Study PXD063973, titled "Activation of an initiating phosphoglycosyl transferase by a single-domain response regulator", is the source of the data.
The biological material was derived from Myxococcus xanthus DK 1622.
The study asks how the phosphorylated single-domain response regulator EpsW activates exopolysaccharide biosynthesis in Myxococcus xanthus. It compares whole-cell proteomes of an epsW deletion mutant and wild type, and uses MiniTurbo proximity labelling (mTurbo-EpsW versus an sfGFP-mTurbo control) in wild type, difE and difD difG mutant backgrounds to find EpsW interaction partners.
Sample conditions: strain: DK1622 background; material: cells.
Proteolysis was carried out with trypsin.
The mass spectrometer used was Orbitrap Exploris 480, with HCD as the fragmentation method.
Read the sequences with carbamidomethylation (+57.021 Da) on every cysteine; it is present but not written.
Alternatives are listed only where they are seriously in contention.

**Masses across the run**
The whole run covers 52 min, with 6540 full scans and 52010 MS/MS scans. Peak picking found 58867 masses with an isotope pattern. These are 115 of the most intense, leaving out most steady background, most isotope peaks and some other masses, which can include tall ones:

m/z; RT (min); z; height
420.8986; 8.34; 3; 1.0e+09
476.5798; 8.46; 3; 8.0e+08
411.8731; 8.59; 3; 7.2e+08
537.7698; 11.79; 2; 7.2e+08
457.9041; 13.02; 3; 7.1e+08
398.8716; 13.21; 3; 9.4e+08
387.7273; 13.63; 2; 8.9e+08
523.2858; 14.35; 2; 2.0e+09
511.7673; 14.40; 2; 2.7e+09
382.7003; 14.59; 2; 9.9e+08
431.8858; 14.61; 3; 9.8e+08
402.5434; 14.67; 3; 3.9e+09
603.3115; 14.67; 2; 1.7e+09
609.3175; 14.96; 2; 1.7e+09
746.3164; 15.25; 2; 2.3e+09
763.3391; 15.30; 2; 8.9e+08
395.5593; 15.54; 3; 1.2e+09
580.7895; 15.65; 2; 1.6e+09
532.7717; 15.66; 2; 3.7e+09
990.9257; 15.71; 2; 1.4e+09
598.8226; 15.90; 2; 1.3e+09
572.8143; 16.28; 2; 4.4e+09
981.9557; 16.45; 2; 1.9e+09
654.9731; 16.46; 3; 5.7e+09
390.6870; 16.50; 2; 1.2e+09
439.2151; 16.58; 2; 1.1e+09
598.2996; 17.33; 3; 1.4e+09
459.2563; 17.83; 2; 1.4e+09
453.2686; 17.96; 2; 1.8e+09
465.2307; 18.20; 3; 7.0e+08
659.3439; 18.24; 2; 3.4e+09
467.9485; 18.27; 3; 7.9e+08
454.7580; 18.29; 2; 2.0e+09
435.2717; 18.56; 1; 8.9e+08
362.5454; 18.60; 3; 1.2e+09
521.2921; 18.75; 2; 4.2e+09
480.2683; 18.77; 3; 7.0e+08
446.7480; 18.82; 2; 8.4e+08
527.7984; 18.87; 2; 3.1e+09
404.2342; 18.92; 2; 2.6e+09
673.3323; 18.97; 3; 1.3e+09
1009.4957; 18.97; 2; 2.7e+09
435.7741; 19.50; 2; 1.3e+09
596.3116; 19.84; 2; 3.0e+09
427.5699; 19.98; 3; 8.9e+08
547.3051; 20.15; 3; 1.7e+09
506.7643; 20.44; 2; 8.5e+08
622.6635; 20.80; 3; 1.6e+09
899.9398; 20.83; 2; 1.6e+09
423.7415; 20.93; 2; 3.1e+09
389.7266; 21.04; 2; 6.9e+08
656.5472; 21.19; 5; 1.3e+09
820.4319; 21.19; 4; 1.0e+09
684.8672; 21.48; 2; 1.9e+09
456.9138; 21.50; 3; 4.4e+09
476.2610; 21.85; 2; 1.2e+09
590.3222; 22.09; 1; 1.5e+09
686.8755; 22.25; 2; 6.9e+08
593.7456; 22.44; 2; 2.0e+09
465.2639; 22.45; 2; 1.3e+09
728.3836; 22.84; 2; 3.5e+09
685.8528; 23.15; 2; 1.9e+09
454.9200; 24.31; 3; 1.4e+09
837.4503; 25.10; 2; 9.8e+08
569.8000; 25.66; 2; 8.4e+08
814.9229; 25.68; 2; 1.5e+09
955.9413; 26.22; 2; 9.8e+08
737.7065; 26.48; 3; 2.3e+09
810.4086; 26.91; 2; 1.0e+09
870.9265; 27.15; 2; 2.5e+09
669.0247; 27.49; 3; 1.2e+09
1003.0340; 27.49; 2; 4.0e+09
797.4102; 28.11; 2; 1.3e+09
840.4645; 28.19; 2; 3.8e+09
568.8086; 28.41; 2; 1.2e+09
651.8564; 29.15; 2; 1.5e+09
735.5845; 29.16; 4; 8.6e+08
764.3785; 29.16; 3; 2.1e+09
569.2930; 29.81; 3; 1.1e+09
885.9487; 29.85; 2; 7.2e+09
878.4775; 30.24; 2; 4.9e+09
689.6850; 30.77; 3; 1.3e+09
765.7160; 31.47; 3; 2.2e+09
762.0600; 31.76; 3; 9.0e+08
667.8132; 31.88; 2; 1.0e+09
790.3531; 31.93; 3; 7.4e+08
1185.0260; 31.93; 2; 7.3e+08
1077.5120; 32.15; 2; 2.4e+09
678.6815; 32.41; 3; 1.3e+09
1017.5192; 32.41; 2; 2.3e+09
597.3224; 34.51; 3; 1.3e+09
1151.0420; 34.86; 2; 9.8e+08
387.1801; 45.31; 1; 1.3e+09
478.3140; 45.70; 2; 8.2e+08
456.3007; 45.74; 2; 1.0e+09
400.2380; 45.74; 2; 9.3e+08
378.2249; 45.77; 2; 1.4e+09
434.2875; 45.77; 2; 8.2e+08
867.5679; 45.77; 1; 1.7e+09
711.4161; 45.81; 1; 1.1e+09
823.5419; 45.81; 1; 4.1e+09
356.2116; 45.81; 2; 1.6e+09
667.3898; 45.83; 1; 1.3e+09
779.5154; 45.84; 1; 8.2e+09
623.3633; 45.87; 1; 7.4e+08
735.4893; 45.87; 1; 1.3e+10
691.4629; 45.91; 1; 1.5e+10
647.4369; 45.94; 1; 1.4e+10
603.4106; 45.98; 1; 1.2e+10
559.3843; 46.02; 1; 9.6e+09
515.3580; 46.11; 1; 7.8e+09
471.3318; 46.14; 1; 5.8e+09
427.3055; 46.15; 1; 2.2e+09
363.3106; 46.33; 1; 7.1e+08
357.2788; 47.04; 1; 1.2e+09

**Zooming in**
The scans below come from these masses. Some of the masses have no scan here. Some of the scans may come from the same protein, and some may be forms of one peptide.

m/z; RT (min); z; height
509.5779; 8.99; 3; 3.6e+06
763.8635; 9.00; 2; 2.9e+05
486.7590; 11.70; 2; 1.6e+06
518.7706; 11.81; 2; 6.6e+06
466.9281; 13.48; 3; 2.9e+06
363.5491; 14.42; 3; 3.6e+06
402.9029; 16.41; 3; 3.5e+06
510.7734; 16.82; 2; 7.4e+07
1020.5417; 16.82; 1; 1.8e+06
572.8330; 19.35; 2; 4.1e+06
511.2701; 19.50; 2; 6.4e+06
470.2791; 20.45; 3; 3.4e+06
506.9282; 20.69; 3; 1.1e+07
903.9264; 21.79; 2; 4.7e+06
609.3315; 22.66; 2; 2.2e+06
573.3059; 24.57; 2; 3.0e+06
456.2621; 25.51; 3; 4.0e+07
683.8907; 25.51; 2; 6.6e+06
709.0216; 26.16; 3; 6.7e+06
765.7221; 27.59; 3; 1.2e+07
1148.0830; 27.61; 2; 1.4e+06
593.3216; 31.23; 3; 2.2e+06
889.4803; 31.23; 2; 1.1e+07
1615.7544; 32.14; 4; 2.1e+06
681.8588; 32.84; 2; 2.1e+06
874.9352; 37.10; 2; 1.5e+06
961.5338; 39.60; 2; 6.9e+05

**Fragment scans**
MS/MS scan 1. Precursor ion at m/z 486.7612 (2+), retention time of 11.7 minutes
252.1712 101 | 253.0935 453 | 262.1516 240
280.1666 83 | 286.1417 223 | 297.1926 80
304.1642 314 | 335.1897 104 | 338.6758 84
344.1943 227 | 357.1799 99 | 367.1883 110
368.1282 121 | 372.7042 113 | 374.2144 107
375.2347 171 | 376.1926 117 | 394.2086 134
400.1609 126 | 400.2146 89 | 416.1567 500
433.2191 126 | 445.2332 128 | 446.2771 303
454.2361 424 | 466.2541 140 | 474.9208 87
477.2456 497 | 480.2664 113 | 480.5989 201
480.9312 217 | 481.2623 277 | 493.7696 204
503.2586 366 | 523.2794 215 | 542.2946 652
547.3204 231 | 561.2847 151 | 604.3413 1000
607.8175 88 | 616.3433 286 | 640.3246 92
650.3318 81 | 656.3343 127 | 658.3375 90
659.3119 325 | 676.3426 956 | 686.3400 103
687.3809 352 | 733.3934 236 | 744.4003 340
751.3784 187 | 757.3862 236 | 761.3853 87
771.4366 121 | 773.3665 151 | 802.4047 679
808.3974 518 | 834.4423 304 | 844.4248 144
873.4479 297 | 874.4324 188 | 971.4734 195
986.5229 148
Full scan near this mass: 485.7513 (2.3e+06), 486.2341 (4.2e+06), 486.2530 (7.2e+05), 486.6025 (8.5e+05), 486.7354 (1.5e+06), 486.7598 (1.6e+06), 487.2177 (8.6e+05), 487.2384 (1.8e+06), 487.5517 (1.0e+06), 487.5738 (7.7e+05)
Interpretation: VADAIEAQR
Probability correct: 99%
Matched peaks: y3 +AQR 374.2144 | y4 +E 503.2586 | y5 +I 616.3433 | y6 +A 687.3809 | y6^2 344.1943 | y7 +D 802.4047 | y8 +A 873.4479 | b3 +VAD 286.1417 | b4 +A 357.1799 | y6-H2O^2 335.1897
Apparently also in the isolation window: YGM(+15.99)GTAISR, charge 2, m/z 486.23; its peaks: y2 262.1516 | b3 368.1282 | y3 375.2347 | y4 446.2771 | y5 547.3204 | y6 604.3413 | y7 751.3784 | y8 808.3974

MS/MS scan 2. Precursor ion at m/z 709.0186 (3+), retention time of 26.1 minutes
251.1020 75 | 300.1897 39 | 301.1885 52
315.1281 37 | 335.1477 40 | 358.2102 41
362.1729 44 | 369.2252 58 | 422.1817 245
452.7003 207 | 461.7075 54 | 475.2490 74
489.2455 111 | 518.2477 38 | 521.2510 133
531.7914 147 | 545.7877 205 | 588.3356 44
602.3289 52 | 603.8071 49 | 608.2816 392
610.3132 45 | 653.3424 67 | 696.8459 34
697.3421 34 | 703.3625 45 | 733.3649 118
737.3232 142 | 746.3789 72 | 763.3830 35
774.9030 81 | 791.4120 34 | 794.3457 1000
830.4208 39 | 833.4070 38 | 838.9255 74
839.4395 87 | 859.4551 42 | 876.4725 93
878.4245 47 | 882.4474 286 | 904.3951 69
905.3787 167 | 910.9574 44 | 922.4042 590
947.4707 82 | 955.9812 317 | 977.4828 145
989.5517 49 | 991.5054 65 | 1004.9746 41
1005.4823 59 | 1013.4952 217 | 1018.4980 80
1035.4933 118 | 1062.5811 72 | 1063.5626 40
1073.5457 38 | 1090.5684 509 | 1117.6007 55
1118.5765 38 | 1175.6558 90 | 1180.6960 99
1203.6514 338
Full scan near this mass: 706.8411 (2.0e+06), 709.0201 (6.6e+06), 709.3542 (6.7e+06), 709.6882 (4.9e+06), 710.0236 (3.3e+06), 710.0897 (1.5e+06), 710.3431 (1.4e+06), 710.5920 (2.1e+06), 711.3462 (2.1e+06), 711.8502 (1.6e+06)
Interpretation: VDFSQRPFLIQGESVSCR
Probability correct: 99%
Matched peaks: y2 +CR 335.1477 | y3 +S 422.1817 | y4 +V 521.2510 | y5 +S 608.2816 | y6 +E 737.3232 | y7 +G 794.3457 | y8 +Q 922.4042 | y8^2 461.7075 | y9 +I 1035.4933 | y9^2 518.2477 | y12^2 +PFL 696.8459 | y13^2 +R 774.9030 | y14^2 +Q 838.9255 | y15^2 +S 882.4474 | y16^2 +F 955.9812 | y17^2 +D 1013.4952 | b3 +VDF 362.1729 | b6 +SQR 733.3649 | b7 +P 830.4208 | b8 +F 977.4828 | b8^2 489.2455 | b9 +L 1090.5684 | b9^2 545.7877 | b10 +I 1203.6514 | b10^2 602.3289 | y8-H2O 904.3951 | y8-NH3 905.3787 | y8-H2O^2 452.7003 | y16-NH3^2 947.4707 | y17-NH3^2 1004.9746 | b9-NH3 1073.5457 | a10 1175.6558 | QGE internal 315.1281 | PFL internal 358.2102 | y12^2 isotope 697.3421 | y17-NH3^2 isotope 1005.4823

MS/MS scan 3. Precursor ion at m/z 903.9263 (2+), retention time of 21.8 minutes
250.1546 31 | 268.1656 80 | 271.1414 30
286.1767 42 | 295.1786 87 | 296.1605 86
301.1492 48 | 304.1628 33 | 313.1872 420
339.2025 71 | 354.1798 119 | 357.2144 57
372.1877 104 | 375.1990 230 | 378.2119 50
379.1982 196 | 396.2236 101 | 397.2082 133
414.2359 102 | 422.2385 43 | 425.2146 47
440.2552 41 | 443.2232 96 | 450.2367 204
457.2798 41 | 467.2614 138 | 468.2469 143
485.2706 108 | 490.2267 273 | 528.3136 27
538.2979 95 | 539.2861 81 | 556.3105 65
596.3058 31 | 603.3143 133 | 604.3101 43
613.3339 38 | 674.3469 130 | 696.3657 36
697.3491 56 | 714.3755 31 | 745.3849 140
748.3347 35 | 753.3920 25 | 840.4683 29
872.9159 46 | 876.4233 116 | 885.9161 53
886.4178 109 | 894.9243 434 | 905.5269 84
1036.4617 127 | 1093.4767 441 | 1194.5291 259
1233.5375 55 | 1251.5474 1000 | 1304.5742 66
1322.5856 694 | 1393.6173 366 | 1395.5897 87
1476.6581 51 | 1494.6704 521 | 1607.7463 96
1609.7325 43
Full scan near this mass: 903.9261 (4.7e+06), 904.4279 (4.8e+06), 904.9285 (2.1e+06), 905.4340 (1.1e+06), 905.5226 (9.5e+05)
Interpretation: QAITAAGTGCMAAIDAER
Probability correct: 99%
Matched peaks: y2 +ER 304.1628 | y3 +A 375.1990 | y4 +D 490.2267 | y5 +I 603.3143 | y6 +A 674.3469 | y7 +A 745.3849 | y8 +M 876.4233 | y9 +C 1036.4617 | y10 +G 1093.4767 | y11 +T 1194.5291 | y12 +G 1251.5474 | y13 +A 1322.5856 | y14 +A 1393.6173 | y15 +T 1494.6704 | y16 +I 1607.7463 | b3 +QAI 313.1872 | b4 +T 414.2359 | b5 +A 485.2706 | b6 +A 556.3105 | b7 +G 613.3339 | b8 +T 714.3755 | y12-H2O 1233.5375 | y13-H2O 1304.5742 | y15-H2O 1476.6581 | b3-H2O 295.1786 | b3-NH3 296.1605 | b4-H2O 396.2236 | b4-NH3 397.2082 | b5-H2O 467.2614 | b5-NH3 468.2469 | b6-H2O 538.2979 | b6-NH3 539.2861 | b7-NH3 596.3058 | b8-H2O 696.3657 | b8-NH3 697.3491 | b9-H2O 753.3920 | a5 457.2798 | a6 528.3136 | p-H2O^2 894.9243 | AIT-H2O internal 268.1656 | AIT internal 286.1767 | TAAG internal 301.1492 | AITA internal 357.2144

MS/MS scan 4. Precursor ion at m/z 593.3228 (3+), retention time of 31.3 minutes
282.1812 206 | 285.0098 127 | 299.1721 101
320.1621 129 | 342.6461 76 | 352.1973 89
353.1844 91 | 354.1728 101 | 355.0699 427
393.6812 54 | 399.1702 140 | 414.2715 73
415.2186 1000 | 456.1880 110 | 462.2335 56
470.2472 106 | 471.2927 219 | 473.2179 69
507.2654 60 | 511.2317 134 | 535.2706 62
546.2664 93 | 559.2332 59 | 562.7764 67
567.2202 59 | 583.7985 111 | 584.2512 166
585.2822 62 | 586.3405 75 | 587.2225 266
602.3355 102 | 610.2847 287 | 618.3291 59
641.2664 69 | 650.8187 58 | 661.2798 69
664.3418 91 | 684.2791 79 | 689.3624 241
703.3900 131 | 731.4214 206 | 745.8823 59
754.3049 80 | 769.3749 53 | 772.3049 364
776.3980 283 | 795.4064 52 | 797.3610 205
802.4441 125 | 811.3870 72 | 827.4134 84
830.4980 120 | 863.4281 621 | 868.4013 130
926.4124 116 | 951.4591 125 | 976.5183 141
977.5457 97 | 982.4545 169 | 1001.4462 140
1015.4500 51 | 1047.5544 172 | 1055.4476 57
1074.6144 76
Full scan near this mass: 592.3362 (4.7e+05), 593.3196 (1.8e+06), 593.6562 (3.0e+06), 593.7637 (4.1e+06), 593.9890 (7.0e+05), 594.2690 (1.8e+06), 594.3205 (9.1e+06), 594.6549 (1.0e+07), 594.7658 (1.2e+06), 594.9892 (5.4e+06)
Interpretation: GVYLQGIAISSSMGPGIK
Probability correct: 99%
Matched peaks: y4 414.2715 | y5 +G 471.2927 | y6 +M 602.3355 | y7 +S 689.3624 | y8 +S 776.3980 | y9 +S 863.4281 | y10 +I 976.5183 | y11 +A 1047.5544 | b3 +GVY 320.1621 | b6 +LQG 618.3291 | b7 +I 731.4214 | b8 +A 802.4441 | LQG internal 299.1721 | YLQG internal 462.2335
Apparently also in the isolation window: GQPDWGMPLAD, charge 2, m/z 593.76; its peaks: y4 415.2186 | b5 584.2512 | b6 641.2664 | b7 772.3049 | b9 982.4545 | y9 1001.4462

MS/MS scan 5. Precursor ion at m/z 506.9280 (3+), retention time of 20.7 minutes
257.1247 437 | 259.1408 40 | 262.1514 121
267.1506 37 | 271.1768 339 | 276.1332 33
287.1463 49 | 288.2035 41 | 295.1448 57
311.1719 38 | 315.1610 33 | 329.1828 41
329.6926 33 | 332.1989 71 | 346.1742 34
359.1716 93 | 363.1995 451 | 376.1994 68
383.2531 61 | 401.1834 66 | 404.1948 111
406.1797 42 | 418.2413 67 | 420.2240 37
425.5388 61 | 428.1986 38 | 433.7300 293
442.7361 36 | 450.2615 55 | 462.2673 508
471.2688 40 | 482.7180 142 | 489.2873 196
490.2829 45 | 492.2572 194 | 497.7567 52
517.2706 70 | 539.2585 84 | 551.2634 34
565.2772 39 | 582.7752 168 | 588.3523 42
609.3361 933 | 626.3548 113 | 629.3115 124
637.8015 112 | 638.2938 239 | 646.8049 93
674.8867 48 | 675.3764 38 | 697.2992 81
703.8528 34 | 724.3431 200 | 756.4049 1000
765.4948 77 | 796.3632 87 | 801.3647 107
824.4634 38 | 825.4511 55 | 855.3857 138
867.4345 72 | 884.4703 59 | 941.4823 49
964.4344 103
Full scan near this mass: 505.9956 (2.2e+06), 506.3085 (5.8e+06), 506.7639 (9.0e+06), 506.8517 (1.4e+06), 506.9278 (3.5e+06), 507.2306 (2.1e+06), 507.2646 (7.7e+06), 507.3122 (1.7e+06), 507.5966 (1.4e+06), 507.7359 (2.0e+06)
Interpretation: LLQSLYGDHPYGR
Probability correct: 99%
Matched peaks: y4 492.2572 | y5 +H 629.3115 | y5^2 315.1610 | y7 +GD 801.3647 | y7^2 401.1834 | y8 +Y 964.4344 | y8^2 482.7180 | y9^2 +L 539.2585 | y10^2 +S 582.7752 | y11^2 +Q 646.8049 | y11-H2O^2 637.8015 | y11-NH3^2 638.2938
Apparently also in the isolation window: AGQFFVTSR, charge 2, m/z 506.76; its peaks: b3 257.1247 | y2 262.1514 | y3 363.1995 | b4 404.1948 | y4 462.2673 | b5 551.2634 | y5 609.3361 | y6 756.4049 | y8 941.4823

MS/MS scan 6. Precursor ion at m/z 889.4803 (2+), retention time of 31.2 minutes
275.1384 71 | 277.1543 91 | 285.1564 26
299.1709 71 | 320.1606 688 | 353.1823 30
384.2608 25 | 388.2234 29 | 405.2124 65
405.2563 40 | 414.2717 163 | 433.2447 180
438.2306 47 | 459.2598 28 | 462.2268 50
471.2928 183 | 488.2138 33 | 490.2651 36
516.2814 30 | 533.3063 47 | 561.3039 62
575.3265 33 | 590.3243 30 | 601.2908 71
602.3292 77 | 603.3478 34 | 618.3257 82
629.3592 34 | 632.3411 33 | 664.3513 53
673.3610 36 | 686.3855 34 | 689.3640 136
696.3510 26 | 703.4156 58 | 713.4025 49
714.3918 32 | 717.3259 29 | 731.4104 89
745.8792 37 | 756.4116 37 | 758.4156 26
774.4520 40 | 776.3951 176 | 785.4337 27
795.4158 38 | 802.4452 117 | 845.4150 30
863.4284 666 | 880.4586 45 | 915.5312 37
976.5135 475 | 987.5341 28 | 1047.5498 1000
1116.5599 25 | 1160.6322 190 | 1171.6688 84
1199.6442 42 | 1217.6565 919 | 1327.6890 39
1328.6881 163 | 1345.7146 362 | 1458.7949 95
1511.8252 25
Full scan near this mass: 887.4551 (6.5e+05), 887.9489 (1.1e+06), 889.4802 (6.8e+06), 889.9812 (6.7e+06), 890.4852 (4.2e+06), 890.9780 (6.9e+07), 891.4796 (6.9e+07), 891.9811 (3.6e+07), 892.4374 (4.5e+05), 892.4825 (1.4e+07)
Same neutral mass as scan 4, at another charge and at about the same time. Shared peaks include scan 4's y4, y5, y6, y7, y8, y9, y10 and y11.
Interpretation: GVYLQGIAISSSMGPGIK
Probability correct: 99%
Matched peaks: y4 414.2717 | y5 +G 471.2928 | y6 +M 602.3292 | y7 +S 689.3640 | y8 +S 776.3951 | y9 +S 863.4284 | y10 +I 976.5135 | y11 +A 1047.5498 | y12 +I 1160.6322 | y13 +G 1217.6565 | y14 +Q 1345.7146 | y14^2 673.3610 | y15 +L 1458.7949 | b3 +GVY 320.1606 | b4 +L 433.2447 | b5 +Q 561.3039 | b6 +G 618.3257 | b7 +I 731.4104 | b8 +A 802.4452 | b9 +I 915.5312 | y9-H2O 845.4150 | y13-H2O 1199.6442 | y14-NH3 1328.6881 | y14-H2O^2 664.3513 | b7-H2O 713.4025 | a5 533.3063 | a7 703.4156 | a8 774.4520 | YL internal 277.1543 | LQG internal 299.1709 | YLQ internal 405.2124

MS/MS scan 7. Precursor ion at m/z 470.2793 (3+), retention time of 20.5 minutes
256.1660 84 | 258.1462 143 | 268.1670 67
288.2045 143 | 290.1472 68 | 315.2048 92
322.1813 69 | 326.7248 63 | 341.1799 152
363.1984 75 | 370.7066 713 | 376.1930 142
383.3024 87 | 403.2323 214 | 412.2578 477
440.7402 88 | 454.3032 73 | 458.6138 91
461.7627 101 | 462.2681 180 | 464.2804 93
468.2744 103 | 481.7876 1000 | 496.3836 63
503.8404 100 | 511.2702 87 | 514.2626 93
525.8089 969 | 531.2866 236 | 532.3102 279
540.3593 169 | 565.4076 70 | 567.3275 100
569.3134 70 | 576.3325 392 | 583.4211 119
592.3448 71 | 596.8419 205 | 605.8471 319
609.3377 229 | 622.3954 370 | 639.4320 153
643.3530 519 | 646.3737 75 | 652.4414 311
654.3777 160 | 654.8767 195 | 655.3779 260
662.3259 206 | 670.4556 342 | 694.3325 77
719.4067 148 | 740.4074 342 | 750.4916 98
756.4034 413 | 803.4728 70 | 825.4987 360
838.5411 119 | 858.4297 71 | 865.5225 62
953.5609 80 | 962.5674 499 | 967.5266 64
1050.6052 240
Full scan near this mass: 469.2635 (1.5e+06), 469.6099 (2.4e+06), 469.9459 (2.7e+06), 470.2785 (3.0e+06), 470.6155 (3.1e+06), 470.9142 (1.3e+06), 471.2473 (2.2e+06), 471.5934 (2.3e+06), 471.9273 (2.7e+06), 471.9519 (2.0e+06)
Interpretation: VVFTPDKPAPLPK
Probability correct: 99%
Matched peaks: y4 454.3032 | y6 +PA 622.3954 | y7 +K 750.4916 | y8 +D 865.5225 | y9 +P 962.5674 | y9^2 481.7876 | y10^2 +T 532.3102 | y11^2 +F 605.8471 | y12^2 +V 655.3779 | y11-H2O^2 596.8419 | y12-H2O^2 646.3737 | p-H2O^3 464.2804 | PDK internal 341.1799
Apparently also in the isolation window: VGVTPQWVKPPAK, charge 3, m/z 469.61; its peaks: b3 256.1660 | y3 315.2048 | y4 412.2578 | y7 825.4987 | y8 953.5609 | y9 1050.6052

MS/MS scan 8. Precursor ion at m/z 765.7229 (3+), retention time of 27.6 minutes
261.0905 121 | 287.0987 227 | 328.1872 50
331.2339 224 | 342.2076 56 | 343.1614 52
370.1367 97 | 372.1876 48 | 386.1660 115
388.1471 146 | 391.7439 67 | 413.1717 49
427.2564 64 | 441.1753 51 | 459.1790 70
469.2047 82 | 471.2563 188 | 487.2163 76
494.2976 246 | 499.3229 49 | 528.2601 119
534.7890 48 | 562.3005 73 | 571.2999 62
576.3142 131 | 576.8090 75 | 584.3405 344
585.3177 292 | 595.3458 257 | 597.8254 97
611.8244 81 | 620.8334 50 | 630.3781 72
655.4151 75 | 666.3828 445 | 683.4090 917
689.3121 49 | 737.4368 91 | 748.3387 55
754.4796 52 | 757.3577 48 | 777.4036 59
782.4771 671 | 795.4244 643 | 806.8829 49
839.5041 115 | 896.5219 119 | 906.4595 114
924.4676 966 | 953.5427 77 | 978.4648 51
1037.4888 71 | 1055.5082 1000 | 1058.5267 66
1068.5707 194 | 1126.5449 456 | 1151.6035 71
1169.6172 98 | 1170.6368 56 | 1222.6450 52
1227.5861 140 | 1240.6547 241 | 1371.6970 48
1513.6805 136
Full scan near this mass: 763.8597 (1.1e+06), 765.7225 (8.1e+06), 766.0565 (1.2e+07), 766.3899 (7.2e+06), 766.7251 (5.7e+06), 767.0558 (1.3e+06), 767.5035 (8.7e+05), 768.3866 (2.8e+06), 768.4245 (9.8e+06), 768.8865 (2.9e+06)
Interpretation: KQDVLVVGGGDTAMEEATYLAK
Probability correct: 99%
Matched peaks: y3 +LAK 331.2339 | y4 +Y 494.2976 | y5 +T 595.3458 | y6 +A 666.3828 | y7 +E 795.4244 | y8 +E 924.4676 | y9 +M 1055.5082 | y9^2 528.2601 | y10 +A 1126.5449 | y11 +T 1227.5861 | y15 1513.6805 | y16^2 +V 806.8829 | b3 +KQD 372.1876 | b4 +V 471.2563 | b5 +L 584.3405 | b6 +V 683.4090 | b6^2 342.2076 | b7 +V 782.4771 | b7^2 391.7439 | b8 +G 839.5041 | b9 +G 896.5219 | b10 +G 953.5427 | b11 +D 1068.5707 | b11^2 534.7890 | b12 +T 1169.6172 | b12^2 585.3177 | b13 +A 1240.6547 | b13^2 620.8334 | b14 +M 1371.6970 | y8-H2O 906.4595 | y9-H2O 1037.4888 | y15-H2O^2 748.3387 | b12-H2O 1151.6035 | b13-H2O 1222.6450 | b13-H2O^2 611.8244 | a6 655.4151 | a7 754.4796 | ME internal 261.0905 | GGGD internal 287.0987 | DVL internal 328.1872 | QDV internal 343.1614 | DVLV internal 427.2564

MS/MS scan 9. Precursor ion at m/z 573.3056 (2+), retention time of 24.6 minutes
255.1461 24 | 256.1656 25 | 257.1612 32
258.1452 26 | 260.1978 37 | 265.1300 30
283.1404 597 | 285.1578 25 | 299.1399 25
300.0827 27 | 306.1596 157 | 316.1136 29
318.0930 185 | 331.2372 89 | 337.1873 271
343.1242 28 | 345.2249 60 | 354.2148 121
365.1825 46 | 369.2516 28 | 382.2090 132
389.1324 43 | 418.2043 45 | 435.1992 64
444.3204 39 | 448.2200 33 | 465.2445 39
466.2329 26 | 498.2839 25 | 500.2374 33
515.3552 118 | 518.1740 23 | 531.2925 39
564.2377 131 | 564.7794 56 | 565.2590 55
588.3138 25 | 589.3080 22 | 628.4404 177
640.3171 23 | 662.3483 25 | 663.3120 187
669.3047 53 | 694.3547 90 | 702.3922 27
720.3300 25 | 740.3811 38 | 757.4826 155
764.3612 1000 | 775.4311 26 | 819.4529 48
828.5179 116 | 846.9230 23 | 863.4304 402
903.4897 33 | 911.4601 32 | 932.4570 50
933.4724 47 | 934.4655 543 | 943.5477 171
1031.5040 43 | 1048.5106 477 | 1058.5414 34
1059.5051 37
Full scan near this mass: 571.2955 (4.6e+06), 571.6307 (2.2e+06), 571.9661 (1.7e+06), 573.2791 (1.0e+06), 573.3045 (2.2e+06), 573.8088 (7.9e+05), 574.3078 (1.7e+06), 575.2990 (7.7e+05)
Interpretation: SDDAEIAIALK
Probability correct: 99%
Matched peaks: y2 +LK 260.1978 | y3 +A 331.2372 | y4 +I 444.3204 | y5 +A 515.3552 | y6 +I 628.4404 | y7 +E 757.4826 | y8 +A 828.5179 | y9 +D 943.5477 | b3 +SDD 318.0930 | b4 +A 389.1324 | b5 +E 518.1740 | b3-H2O 300.0827

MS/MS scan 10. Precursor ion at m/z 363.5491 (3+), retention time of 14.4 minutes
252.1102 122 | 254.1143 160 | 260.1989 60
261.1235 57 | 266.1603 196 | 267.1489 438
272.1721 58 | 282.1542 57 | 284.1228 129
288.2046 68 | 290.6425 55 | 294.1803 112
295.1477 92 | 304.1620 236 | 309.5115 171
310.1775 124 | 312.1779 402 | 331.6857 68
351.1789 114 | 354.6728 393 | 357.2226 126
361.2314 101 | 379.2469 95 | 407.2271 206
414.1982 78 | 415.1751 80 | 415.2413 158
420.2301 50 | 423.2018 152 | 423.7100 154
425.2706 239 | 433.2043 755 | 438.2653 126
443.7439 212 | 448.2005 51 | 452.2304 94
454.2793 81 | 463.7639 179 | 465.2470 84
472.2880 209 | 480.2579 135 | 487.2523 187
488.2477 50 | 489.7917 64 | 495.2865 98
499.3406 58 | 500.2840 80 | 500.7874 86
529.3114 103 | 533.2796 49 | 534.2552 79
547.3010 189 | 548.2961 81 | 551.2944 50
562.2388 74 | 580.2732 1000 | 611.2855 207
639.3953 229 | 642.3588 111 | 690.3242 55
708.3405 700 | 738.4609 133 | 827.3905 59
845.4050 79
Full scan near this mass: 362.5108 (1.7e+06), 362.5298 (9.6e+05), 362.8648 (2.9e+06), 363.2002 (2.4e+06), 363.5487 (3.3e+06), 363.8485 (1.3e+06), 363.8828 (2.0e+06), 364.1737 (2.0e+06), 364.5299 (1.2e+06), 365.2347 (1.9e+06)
Interpretation: VNHVTLIHR
Probability correct: 99%
Matched peaks: y2 +HR 312.1779 | y5 +TLI 639.3953 | y6 +V 738.4609 | y7^2 +H 438.2653 | y8^2 +N 495.2865 | b3 +VNH 351.1789 | b5 +VT 551.2944 | b5-H2O 533.2796 | b5-H2O^2 267.1489

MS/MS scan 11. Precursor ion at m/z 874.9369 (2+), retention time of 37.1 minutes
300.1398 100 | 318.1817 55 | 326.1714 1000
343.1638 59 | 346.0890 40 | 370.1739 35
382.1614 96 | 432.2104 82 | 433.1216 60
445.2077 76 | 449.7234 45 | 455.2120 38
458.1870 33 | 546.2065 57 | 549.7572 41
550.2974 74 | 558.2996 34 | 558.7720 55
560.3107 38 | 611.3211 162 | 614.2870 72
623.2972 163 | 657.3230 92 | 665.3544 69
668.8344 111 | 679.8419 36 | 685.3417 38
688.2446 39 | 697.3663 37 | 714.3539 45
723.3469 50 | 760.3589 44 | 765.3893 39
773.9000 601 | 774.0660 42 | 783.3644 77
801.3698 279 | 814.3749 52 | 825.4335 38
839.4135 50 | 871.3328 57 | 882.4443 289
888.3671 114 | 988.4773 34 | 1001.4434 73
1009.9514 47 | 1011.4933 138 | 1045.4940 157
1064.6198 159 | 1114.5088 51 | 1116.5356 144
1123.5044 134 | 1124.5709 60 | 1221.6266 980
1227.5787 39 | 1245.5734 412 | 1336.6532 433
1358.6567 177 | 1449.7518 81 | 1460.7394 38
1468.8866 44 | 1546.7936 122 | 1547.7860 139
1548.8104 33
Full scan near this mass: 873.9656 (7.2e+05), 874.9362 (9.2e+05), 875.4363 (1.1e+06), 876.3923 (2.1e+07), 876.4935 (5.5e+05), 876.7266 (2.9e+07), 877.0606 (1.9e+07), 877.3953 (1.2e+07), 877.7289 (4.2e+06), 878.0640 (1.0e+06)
Interpretation: AMPIDPLEGQFFIDR
Probability correct: 99%
Matched peaks: y4 550.2974 | y5 +F 697.3663 | y6 +Q 825.4335 | y7 +G 882.4443 | y8 +E 1011.4933 | y9 +L 1124.5709 | y10 +P 1221.6266 | y10^2 611.3211 | y11 +D 1336.6532 | y11^2 668.8344 | y12 +I 1449.7518 | y13 +P 1546.7936 | y13^2 773.9000 | y14^2 +M 839.4135 | b3 +AMP 300.1398 | y13-NH3^2 765.3893 | PID internal 326.1714 | DPLE internal 455.2120 | PIDPLE internal 665.3544 | y13 isotope 1547.7860

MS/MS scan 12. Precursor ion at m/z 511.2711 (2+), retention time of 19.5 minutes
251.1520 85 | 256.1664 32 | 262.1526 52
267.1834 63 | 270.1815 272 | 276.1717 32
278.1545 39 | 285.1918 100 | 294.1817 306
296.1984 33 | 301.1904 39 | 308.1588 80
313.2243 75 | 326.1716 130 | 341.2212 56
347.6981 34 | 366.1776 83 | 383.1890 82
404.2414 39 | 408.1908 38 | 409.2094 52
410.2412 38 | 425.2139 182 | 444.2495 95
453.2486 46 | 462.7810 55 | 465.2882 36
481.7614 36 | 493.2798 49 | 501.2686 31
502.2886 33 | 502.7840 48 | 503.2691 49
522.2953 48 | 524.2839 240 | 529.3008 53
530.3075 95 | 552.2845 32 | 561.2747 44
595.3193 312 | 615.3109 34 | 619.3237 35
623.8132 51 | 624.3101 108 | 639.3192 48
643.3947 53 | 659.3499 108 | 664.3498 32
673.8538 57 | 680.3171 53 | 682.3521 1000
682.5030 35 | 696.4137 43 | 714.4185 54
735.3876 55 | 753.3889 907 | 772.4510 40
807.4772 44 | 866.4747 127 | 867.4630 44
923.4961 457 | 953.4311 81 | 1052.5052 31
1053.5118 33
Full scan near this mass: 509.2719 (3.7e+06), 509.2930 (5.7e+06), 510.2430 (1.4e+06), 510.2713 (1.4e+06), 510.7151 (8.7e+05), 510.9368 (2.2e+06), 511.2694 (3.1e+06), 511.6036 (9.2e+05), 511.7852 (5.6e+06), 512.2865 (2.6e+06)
Interpretation: M(+15.99)TITAVDVR
Probability correct: 40%
Matched peaks: b6-H2O 615.3109
Apparently also in the isolation window: GKVSGNDTLHLDFK, charge 3, m/z 510.93; its peaks: b3 285.1918 | y2 294.1817 | y3 409.2094 | y4 522.2953 | y5 659.3499

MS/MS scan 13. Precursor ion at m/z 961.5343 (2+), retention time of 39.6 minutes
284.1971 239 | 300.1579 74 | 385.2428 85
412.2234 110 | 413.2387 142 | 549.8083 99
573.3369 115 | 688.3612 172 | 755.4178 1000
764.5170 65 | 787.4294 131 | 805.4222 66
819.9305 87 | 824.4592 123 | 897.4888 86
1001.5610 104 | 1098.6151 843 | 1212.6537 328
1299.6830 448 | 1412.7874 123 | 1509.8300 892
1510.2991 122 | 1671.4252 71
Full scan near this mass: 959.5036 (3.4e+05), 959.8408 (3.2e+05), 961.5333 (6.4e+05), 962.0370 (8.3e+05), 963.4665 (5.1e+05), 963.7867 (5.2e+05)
Interpretation: GLLEPLSNPTLVDELVGR
Probability correct: 99%
Matched peaks: y5 573.3369 | y6 +D 688.3612 | y7 +V 787.4294 | y9 +TL 1001.5610 | y10 +P 1098.6151 | y10^2 549.8083 | y11 +N 1212.6537 | y12 +S 1299.6830 | y13 +L 1412.7874 | y14 +P 1509.8300 | y14^2 755.4178 | y15^2 +E 819.9305 | b3 +GLL 284.1971 | b4 +E 413.2387 | b8 824.4592 | a4 385.2428

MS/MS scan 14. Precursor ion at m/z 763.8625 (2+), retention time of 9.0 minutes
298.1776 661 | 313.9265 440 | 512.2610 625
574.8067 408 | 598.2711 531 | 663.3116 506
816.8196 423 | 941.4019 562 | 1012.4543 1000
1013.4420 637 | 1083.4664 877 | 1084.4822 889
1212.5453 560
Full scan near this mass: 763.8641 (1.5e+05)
Interpretation: TTIQAADAQDHAER
Probability correct: 90%
Matched peaks: y4 512.2610 | y8 941.4019 | y9 +A 1012.4543 | y10 +A 1083.4664 | b3-H2O 298.1776

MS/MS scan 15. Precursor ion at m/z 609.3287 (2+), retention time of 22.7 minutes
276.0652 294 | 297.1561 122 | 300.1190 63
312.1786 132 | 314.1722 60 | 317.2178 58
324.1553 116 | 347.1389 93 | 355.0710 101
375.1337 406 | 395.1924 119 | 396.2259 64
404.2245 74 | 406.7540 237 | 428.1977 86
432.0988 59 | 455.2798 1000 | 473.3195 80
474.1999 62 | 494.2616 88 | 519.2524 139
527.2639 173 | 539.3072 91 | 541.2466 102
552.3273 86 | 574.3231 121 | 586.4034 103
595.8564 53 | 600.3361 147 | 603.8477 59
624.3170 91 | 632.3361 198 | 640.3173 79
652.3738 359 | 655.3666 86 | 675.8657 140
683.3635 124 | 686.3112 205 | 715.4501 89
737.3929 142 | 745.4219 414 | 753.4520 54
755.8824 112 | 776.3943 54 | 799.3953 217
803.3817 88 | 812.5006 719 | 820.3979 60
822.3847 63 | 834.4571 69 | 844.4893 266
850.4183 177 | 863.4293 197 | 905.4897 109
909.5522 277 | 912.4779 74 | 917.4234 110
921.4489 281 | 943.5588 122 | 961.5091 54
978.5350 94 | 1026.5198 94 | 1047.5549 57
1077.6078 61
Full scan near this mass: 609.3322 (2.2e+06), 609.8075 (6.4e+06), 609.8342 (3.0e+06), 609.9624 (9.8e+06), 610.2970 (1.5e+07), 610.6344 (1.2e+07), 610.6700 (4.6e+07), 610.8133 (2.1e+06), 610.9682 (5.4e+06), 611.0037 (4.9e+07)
Compared with scan 6, this peptide measures about 560.30 Da lighter. The peaks in common include scan 6's y8, y9 and y11.
Interpretation: GIAISSSMGPGIK
Probability correct: 55%
Matched peaks: y3 +GIK 317.2178 | y8 776.3943 | y9 +S 863.4293 | y11 +AI 1047.5549 | p-H2O^2 600.3361

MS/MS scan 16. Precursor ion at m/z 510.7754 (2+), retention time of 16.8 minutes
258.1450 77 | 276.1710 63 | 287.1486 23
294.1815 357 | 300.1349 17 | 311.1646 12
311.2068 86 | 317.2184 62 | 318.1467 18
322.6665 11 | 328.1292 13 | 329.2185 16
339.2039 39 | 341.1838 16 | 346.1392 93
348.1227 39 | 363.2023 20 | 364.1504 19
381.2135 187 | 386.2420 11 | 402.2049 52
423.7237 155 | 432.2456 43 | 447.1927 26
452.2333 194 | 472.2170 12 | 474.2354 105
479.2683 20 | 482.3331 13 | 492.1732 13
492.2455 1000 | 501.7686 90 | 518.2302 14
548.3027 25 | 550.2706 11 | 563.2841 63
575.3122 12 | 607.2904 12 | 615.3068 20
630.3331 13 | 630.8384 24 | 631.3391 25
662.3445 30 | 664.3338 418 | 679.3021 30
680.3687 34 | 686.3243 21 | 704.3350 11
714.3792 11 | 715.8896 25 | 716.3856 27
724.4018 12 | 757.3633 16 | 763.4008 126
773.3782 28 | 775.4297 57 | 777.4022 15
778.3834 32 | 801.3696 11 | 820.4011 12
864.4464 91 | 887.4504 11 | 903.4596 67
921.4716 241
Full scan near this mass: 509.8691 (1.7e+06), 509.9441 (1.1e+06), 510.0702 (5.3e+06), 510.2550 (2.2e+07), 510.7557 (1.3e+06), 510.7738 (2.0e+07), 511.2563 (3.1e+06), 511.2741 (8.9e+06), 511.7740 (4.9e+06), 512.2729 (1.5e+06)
Interpretation: VGTVTMDVAK
Probability correct: 99%
Matched peaks: y3 +VAK 317.2184 | y4 +D 432.2456 | y5 +M 563.2841 | y6 +T 664.3338 | y7 +V 763.4008 | y8 +T 864.4464 | y9 +G 921.4716 | b3 +VGT 258.1450 | b7 704.3350 | y8-H2O^2 423.7237 | y9-H2O 903.4596 | y9-H2O^2 452.2333 | b4-H2O 339.2039 | b7-H2O 686.3243 | p-H2O^2 501.7686 | TMD internal 348.1227 | VTMD internal 447.1927

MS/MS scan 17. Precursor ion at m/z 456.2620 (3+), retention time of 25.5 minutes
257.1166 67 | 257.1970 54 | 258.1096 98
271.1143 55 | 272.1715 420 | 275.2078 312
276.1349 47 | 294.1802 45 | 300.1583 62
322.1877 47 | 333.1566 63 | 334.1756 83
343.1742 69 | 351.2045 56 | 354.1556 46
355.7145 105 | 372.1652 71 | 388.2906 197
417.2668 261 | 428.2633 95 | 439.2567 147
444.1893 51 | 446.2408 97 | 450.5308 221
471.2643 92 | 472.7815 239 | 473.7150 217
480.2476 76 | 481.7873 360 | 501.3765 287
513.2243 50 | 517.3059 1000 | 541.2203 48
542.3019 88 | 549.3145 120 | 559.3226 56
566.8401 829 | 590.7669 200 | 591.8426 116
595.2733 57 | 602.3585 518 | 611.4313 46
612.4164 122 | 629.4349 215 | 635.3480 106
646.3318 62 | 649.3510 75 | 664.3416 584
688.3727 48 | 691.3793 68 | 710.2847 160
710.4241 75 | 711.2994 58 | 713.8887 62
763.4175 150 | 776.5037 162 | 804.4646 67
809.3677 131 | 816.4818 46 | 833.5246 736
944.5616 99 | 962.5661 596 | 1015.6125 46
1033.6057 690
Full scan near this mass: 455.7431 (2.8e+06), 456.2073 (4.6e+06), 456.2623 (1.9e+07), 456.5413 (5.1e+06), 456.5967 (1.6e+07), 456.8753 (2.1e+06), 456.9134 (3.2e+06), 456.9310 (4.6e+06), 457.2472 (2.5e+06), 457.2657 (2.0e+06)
Interpretation: YAVAEGFQLLKK
Probability correct: 99%
Matched peaks: y2 +KK 275.2078 | y3 +L 388.2906 | y4 +L 501.3765 | y5 +Q 629.4349 | y6 +F 776.5037 | y7 +G 833.5246 | y7^2 417.2668 | y8 +E 962.5661 | y8^2 481.7873 | y9 +A 1033.6057 | y9^2 517.3059 | y10^2 +V 566.8401 | y11^2 +A 602.3585 | b3 +YAV 334.1756 | y2-H2O 257.1970 | y8-H2O 944.5616 | y8-H2O^2 472.7815 | AEG internal 258.1096 | FQ internal 276.1349 | GFQ internal 333.1566 | GFQL internal 446.2408
Apparently also in the isolation window: WSFHVDDEGFK, charge 3, m/z 456.21; its peaks: y2 294.1802 | y3 351.2045 | y4 480.2476 | y5 595.2733 | y7 809.3677

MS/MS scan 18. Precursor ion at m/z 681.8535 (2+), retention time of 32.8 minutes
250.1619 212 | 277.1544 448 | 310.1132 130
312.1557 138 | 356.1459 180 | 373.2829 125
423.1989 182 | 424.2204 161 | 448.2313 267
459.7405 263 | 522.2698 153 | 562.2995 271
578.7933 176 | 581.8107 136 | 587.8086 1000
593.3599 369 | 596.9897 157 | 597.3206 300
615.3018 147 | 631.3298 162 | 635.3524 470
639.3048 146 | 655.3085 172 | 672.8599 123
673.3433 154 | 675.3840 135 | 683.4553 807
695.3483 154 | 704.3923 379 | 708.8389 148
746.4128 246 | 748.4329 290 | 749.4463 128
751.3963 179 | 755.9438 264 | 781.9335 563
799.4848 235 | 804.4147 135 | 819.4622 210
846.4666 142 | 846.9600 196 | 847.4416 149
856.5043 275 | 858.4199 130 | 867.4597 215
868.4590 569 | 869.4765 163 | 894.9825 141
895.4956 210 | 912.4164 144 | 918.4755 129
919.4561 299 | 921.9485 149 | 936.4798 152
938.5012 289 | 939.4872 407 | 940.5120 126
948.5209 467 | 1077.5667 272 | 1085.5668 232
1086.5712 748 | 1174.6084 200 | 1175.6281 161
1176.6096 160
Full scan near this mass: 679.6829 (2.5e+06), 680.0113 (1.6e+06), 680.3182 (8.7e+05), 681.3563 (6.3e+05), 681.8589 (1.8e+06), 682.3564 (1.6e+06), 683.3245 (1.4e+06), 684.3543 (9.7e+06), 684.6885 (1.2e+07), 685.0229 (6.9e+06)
Interpretation: TSPEEALALFER
Probability correct: 85%
Matched peaks: y5 635.3524 | y6 +L 748.4329 | y7 +A 819.4622 | y8 +E 948.5209 | y9 +E 1077.5667 | y10 +P 1174.6084 | y10^2 587.8086 | y11^2 +S 631.3298 | y10-H2O^2 578.7933 | p-NH3^2 673.3433 | PEE internal 356.1459
Apparently also in the isolation window: LYFAYSTILDR, charge 2, m/z 681.35; its peaks: b2 277.1544 | b3 424.2204 | y6 704.3923 | y7 867.4597 | y8 938.5012 | y9 1085.5668

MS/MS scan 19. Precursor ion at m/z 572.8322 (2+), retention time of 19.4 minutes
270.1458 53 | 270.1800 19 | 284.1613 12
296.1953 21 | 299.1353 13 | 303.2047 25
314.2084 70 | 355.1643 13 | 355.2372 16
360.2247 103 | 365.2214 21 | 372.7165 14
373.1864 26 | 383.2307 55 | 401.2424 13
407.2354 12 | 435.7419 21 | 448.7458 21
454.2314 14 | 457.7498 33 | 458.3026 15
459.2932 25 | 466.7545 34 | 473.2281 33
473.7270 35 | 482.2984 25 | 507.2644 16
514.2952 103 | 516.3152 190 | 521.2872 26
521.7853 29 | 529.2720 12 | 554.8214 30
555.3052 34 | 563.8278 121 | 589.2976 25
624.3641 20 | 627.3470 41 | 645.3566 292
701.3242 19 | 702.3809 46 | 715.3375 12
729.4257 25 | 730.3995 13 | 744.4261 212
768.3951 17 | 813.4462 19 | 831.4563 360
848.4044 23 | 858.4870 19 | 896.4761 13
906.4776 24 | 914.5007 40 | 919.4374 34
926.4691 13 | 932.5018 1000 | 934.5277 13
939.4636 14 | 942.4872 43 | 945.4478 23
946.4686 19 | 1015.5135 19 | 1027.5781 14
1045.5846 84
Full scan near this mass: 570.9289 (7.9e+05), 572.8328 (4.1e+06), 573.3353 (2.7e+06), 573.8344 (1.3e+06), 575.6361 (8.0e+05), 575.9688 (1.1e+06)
Interpretation: VLTSVEGVGGVK
Probability correct: 99%
Matched peaks: y3 +GVK 303.2047 | y4 +G 360.2247 | y5 +V 459.2932 | y6 +G 516.3152 | y7 +E 645.3566 | y8 +V 744.4261 | y8^2 372.7165 | y9 +S 831.4563 | y10 +T 932.5018 | y10^2 466.7545 | y11 +L 1045.5846 | b3 +VLT 314.2084 | b4 +S 401.2424 | y7-H2O 627.3470 | y9-H2O 813.4462 | y10-H2O 914.5007 | y10-H2O^2 457.7498 | y11-H2O 1027.5781 | y11-H2O^2 514.2952 | b3-H2O 296.1953 | b4-H2O 383.2307 | b5-H2O 482.2984 | p-H2O^2 563.8278

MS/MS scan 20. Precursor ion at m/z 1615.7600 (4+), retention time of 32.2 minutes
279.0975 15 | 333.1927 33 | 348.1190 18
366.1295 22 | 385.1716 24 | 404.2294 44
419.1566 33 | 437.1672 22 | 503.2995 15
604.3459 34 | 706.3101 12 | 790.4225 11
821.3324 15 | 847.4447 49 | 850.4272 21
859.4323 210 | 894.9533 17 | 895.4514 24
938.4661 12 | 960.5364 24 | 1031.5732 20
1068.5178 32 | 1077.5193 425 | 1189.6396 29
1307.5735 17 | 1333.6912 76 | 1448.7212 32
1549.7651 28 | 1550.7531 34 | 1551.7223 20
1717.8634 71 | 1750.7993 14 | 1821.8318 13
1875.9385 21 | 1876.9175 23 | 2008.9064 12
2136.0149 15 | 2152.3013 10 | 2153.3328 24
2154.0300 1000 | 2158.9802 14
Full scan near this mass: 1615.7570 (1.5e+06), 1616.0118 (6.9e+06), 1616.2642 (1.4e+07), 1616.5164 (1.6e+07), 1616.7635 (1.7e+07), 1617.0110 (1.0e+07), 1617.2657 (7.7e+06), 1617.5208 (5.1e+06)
Interpretation: no reliable match

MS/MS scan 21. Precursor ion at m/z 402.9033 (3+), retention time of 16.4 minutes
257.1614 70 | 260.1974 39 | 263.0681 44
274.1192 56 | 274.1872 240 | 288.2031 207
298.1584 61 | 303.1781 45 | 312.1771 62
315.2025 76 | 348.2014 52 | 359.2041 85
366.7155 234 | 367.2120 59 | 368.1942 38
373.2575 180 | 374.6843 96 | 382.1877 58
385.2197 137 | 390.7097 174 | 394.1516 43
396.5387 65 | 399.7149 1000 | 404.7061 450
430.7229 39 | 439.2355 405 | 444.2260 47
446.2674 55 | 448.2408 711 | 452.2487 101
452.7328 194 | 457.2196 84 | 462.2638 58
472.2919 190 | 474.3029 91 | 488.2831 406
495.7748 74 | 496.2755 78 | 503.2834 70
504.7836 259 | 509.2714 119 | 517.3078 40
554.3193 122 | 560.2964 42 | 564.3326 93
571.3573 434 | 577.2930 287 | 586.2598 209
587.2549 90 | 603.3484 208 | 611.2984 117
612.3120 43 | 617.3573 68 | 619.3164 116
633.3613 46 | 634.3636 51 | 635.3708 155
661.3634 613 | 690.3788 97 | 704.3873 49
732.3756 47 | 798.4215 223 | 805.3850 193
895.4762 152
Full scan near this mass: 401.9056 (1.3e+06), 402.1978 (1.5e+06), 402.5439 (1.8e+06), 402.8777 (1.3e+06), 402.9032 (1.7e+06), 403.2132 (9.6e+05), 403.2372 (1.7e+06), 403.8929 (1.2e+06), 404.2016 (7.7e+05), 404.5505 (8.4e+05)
Interpretation: VVLPHGTGATVR
Probability correct: 99%
Matched peaks: y2 +VR 274.1872 | y7 661.3634 | y8 +H 798.4215 | y8^2 399.7149 | y9 +P 895.4762 | y9^2 448.2408 | y10^2 +L 504.7836 | y11^2 +V 554.3193 | y2-NH3 257.1614 | y8-H2O^2 390.7097 | y9-H2O^2 439.2355 | y10-H2O^2 495.7748 | y10-NH3^2 496.2755 | LPH internal 348.2014

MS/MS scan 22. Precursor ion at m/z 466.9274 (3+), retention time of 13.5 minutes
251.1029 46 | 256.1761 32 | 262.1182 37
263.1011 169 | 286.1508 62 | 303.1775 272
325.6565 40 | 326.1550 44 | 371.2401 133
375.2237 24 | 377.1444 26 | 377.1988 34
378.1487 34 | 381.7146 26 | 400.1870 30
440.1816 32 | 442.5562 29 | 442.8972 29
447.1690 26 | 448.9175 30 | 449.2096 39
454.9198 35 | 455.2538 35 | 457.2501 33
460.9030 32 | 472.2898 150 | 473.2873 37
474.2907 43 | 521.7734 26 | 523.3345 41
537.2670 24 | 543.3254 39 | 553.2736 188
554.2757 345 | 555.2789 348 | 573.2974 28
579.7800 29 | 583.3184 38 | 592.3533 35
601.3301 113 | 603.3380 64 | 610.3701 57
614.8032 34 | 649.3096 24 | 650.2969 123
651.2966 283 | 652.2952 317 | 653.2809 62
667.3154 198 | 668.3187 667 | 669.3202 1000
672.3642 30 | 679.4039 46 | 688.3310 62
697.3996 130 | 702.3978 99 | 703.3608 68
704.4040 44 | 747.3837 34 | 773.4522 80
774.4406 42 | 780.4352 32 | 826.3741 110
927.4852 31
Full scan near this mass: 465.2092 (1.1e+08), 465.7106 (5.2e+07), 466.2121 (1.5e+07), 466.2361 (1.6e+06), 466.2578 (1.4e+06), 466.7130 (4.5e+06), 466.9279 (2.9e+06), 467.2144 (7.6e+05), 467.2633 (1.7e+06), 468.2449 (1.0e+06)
Interpretation: VRPLGSSTETPVR
Probability correct: 90%
Matched peaks: y3 +PVR 371.2401 | y4 +T 472.2898 | y5 +E 601.3301 | b2 +VR 256.1761 | b5 +PLG 523.3345 | b6 +S 610.3701 | b7 +S 697.3996 | b9 +TE 927.4852 | y5-H2O 583.3184 | b6-H2O 592.3533 | b8-H2O 780.4352

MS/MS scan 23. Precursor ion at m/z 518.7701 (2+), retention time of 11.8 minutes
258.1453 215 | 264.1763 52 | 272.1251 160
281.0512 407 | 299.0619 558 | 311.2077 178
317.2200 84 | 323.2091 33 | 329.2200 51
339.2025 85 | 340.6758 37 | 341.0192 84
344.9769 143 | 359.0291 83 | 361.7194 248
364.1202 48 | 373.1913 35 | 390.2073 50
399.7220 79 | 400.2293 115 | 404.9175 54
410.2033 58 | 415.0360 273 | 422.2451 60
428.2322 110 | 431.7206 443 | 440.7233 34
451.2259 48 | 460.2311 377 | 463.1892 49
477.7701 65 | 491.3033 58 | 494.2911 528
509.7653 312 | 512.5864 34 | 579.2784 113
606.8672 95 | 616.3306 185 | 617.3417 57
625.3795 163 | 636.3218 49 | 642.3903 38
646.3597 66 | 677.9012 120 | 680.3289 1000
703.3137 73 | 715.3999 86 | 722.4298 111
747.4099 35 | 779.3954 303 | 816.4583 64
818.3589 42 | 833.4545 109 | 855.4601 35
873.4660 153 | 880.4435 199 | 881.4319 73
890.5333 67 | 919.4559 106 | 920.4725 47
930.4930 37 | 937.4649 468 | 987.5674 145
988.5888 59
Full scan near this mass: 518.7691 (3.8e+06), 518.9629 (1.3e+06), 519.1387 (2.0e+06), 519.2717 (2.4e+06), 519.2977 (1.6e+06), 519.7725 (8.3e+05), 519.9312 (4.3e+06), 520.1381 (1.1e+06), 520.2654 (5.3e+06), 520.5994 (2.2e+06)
Compared with scan 16, this peptide measures about 15.99 Da heavier. Recurring here: scan 16's b3 and y3. Shifted by that mass: that scan's y5 to 579.2784, y6 to 680.3289, y7 to 779.3954, y8 to 880.4435, y9 to 937.4649.
Interpretation: VGTVTM(+15.99)DVAK
Probability correct: 99%
Matched peaks: y3 +VAK 317.2200 | y5 +M(+15.99)D 579.2784 | y6 +T 680.3289 | y7 +V 779.3954 | y7^2 390.2073 | y8 +T 880.4435 | y8^2 440.7233 | y9 +G 937.4649 | b3 +VGT 258.1453 | y6-CH4SO 616.3306 | y7-CH4SO 715.3999 | y8-H2O^2 431.7206 | y9-CH4SO 873.4660 | y9-H2O 919.4559 | y9-H2O^2 460.2311 | b4-H2O 339.2025 | p-H2O^2 509.7653
Apparently also in the isolation window: AEAAPKPPAPPKPQR, charge 3, m/z 518.96; its peaks: b3 272.1251 | y3 400.2293 | y5 625.3795 | y6 722.4298 | b9 833.4545 | y9 987.5674

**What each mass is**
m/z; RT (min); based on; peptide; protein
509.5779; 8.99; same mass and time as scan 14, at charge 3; TTIQAADAQDHAER; Uncharacterized protein (A0AAE6KR43)
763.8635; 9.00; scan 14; TTIQAADAQDHAER; Uncharacterized protein (A0AAE6KR43)
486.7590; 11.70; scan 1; VADAIEAQR; Uncharacterized protein (A0AAE6KR43)
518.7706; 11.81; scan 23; VGTVTM(+15.99)DVAK; rplA
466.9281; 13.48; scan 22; VRPLGSSTETPVR; nla24
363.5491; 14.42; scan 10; VNHVTLIHR; trxB
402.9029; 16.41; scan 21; VVLPHGTGATVR; rplA
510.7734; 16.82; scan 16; VGTVTMDVAK; rplA
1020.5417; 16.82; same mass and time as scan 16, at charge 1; VGTVTMDVAK; rplA
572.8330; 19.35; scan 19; VLTSVEGVGGVK; R3H domain-containing protein (Q1CVG2)
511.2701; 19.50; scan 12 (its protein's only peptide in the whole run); M(+15.99)TITAVDVR (only a guess); ABC transporter permease subunit (A0A7Y4MSC9), if the peptide is right (rests on one peptide)
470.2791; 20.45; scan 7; VVFTPDKPAPLPK; R3H domain-containing protein (Q1CVG2)
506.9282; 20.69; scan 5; LLQSLYGDHPYGR; Peptidase, M16 (Pitrilysin) family (Q1DBU7)
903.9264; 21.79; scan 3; QAITAAGTGCMAAIDAER; trxB
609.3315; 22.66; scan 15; GIAISSSMGPGIK (uncertain); rplA, if the peptide is right
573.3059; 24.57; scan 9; SDDAEIAIALK; FlhB/HrpN/YscU/SpaS family protein (Q1D9K2)
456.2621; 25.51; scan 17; YAVAEGFQLLKK; rplA
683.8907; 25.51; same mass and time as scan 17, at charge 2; YAVAEGFQLLKK; rplA
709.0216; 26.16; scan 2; VDFSQRPFLIQGESVSCR; trxB
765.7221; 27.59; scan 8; KQDVLVVGGGDTAMEEATYLAK; trxB
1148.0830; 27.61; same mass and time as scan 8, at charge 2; KQDVLVVGGGDTAMEEATYLAK; trxB
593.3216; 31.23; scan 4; GVYLQGIAISSSMGPGIK; rplA
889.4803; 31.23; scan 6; GVYLQGIAISSSMGPGIK; rplA
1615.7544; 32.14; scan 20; unlabelled; -
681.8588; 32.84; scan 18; TSPEEALALFER; nla24
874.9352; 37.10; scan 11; AMPIDPLEGQFFIDR; pilG
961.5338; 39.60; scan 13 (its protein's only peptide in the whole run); GLLEPLSNPTLVDELVGR; DNA alkylation repair protein (Q1CYV7) (rests on one peptide)

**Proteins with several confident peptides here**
- Scans 1 and 14: 2 peptides of Uncharacterized protein (BHS09_06810, A0AAE6KR43). These scans cover residues 12-25 and 41-49 of its 75 residues.
- Scans 2, 3, 8 and 10: 4 peptides of Thioredoxin reductase (trxB, Q1DAY1). These scans cover residues 96-113, 154-175, 177-185 and 296-313 of its 320 residues.
- Scans 4, 6, 16, 17, 21 and 23: 4 peptides of Large ribosomal subunit protein uL1 (rplA, Q1D7U6). These scans cover residues 21-32, 66-77, 145-154 and 209-226 of its 237 residues. Scan 15 may belong here too.
- Scans 7 and 19: 2 peptides of R3H domain-containing protein (MXAN_7508, Q1CVG2). These scans cover residues 236-247 and 259-271 of its 285 residues.
- Scans 18 and 22: 2 peptides of Sigma-54 dependent DNA-binding response regulator Nla24 (nla24, Q1CVM8). These scans cover residues 36-47 and 266-278 of its 451 residues.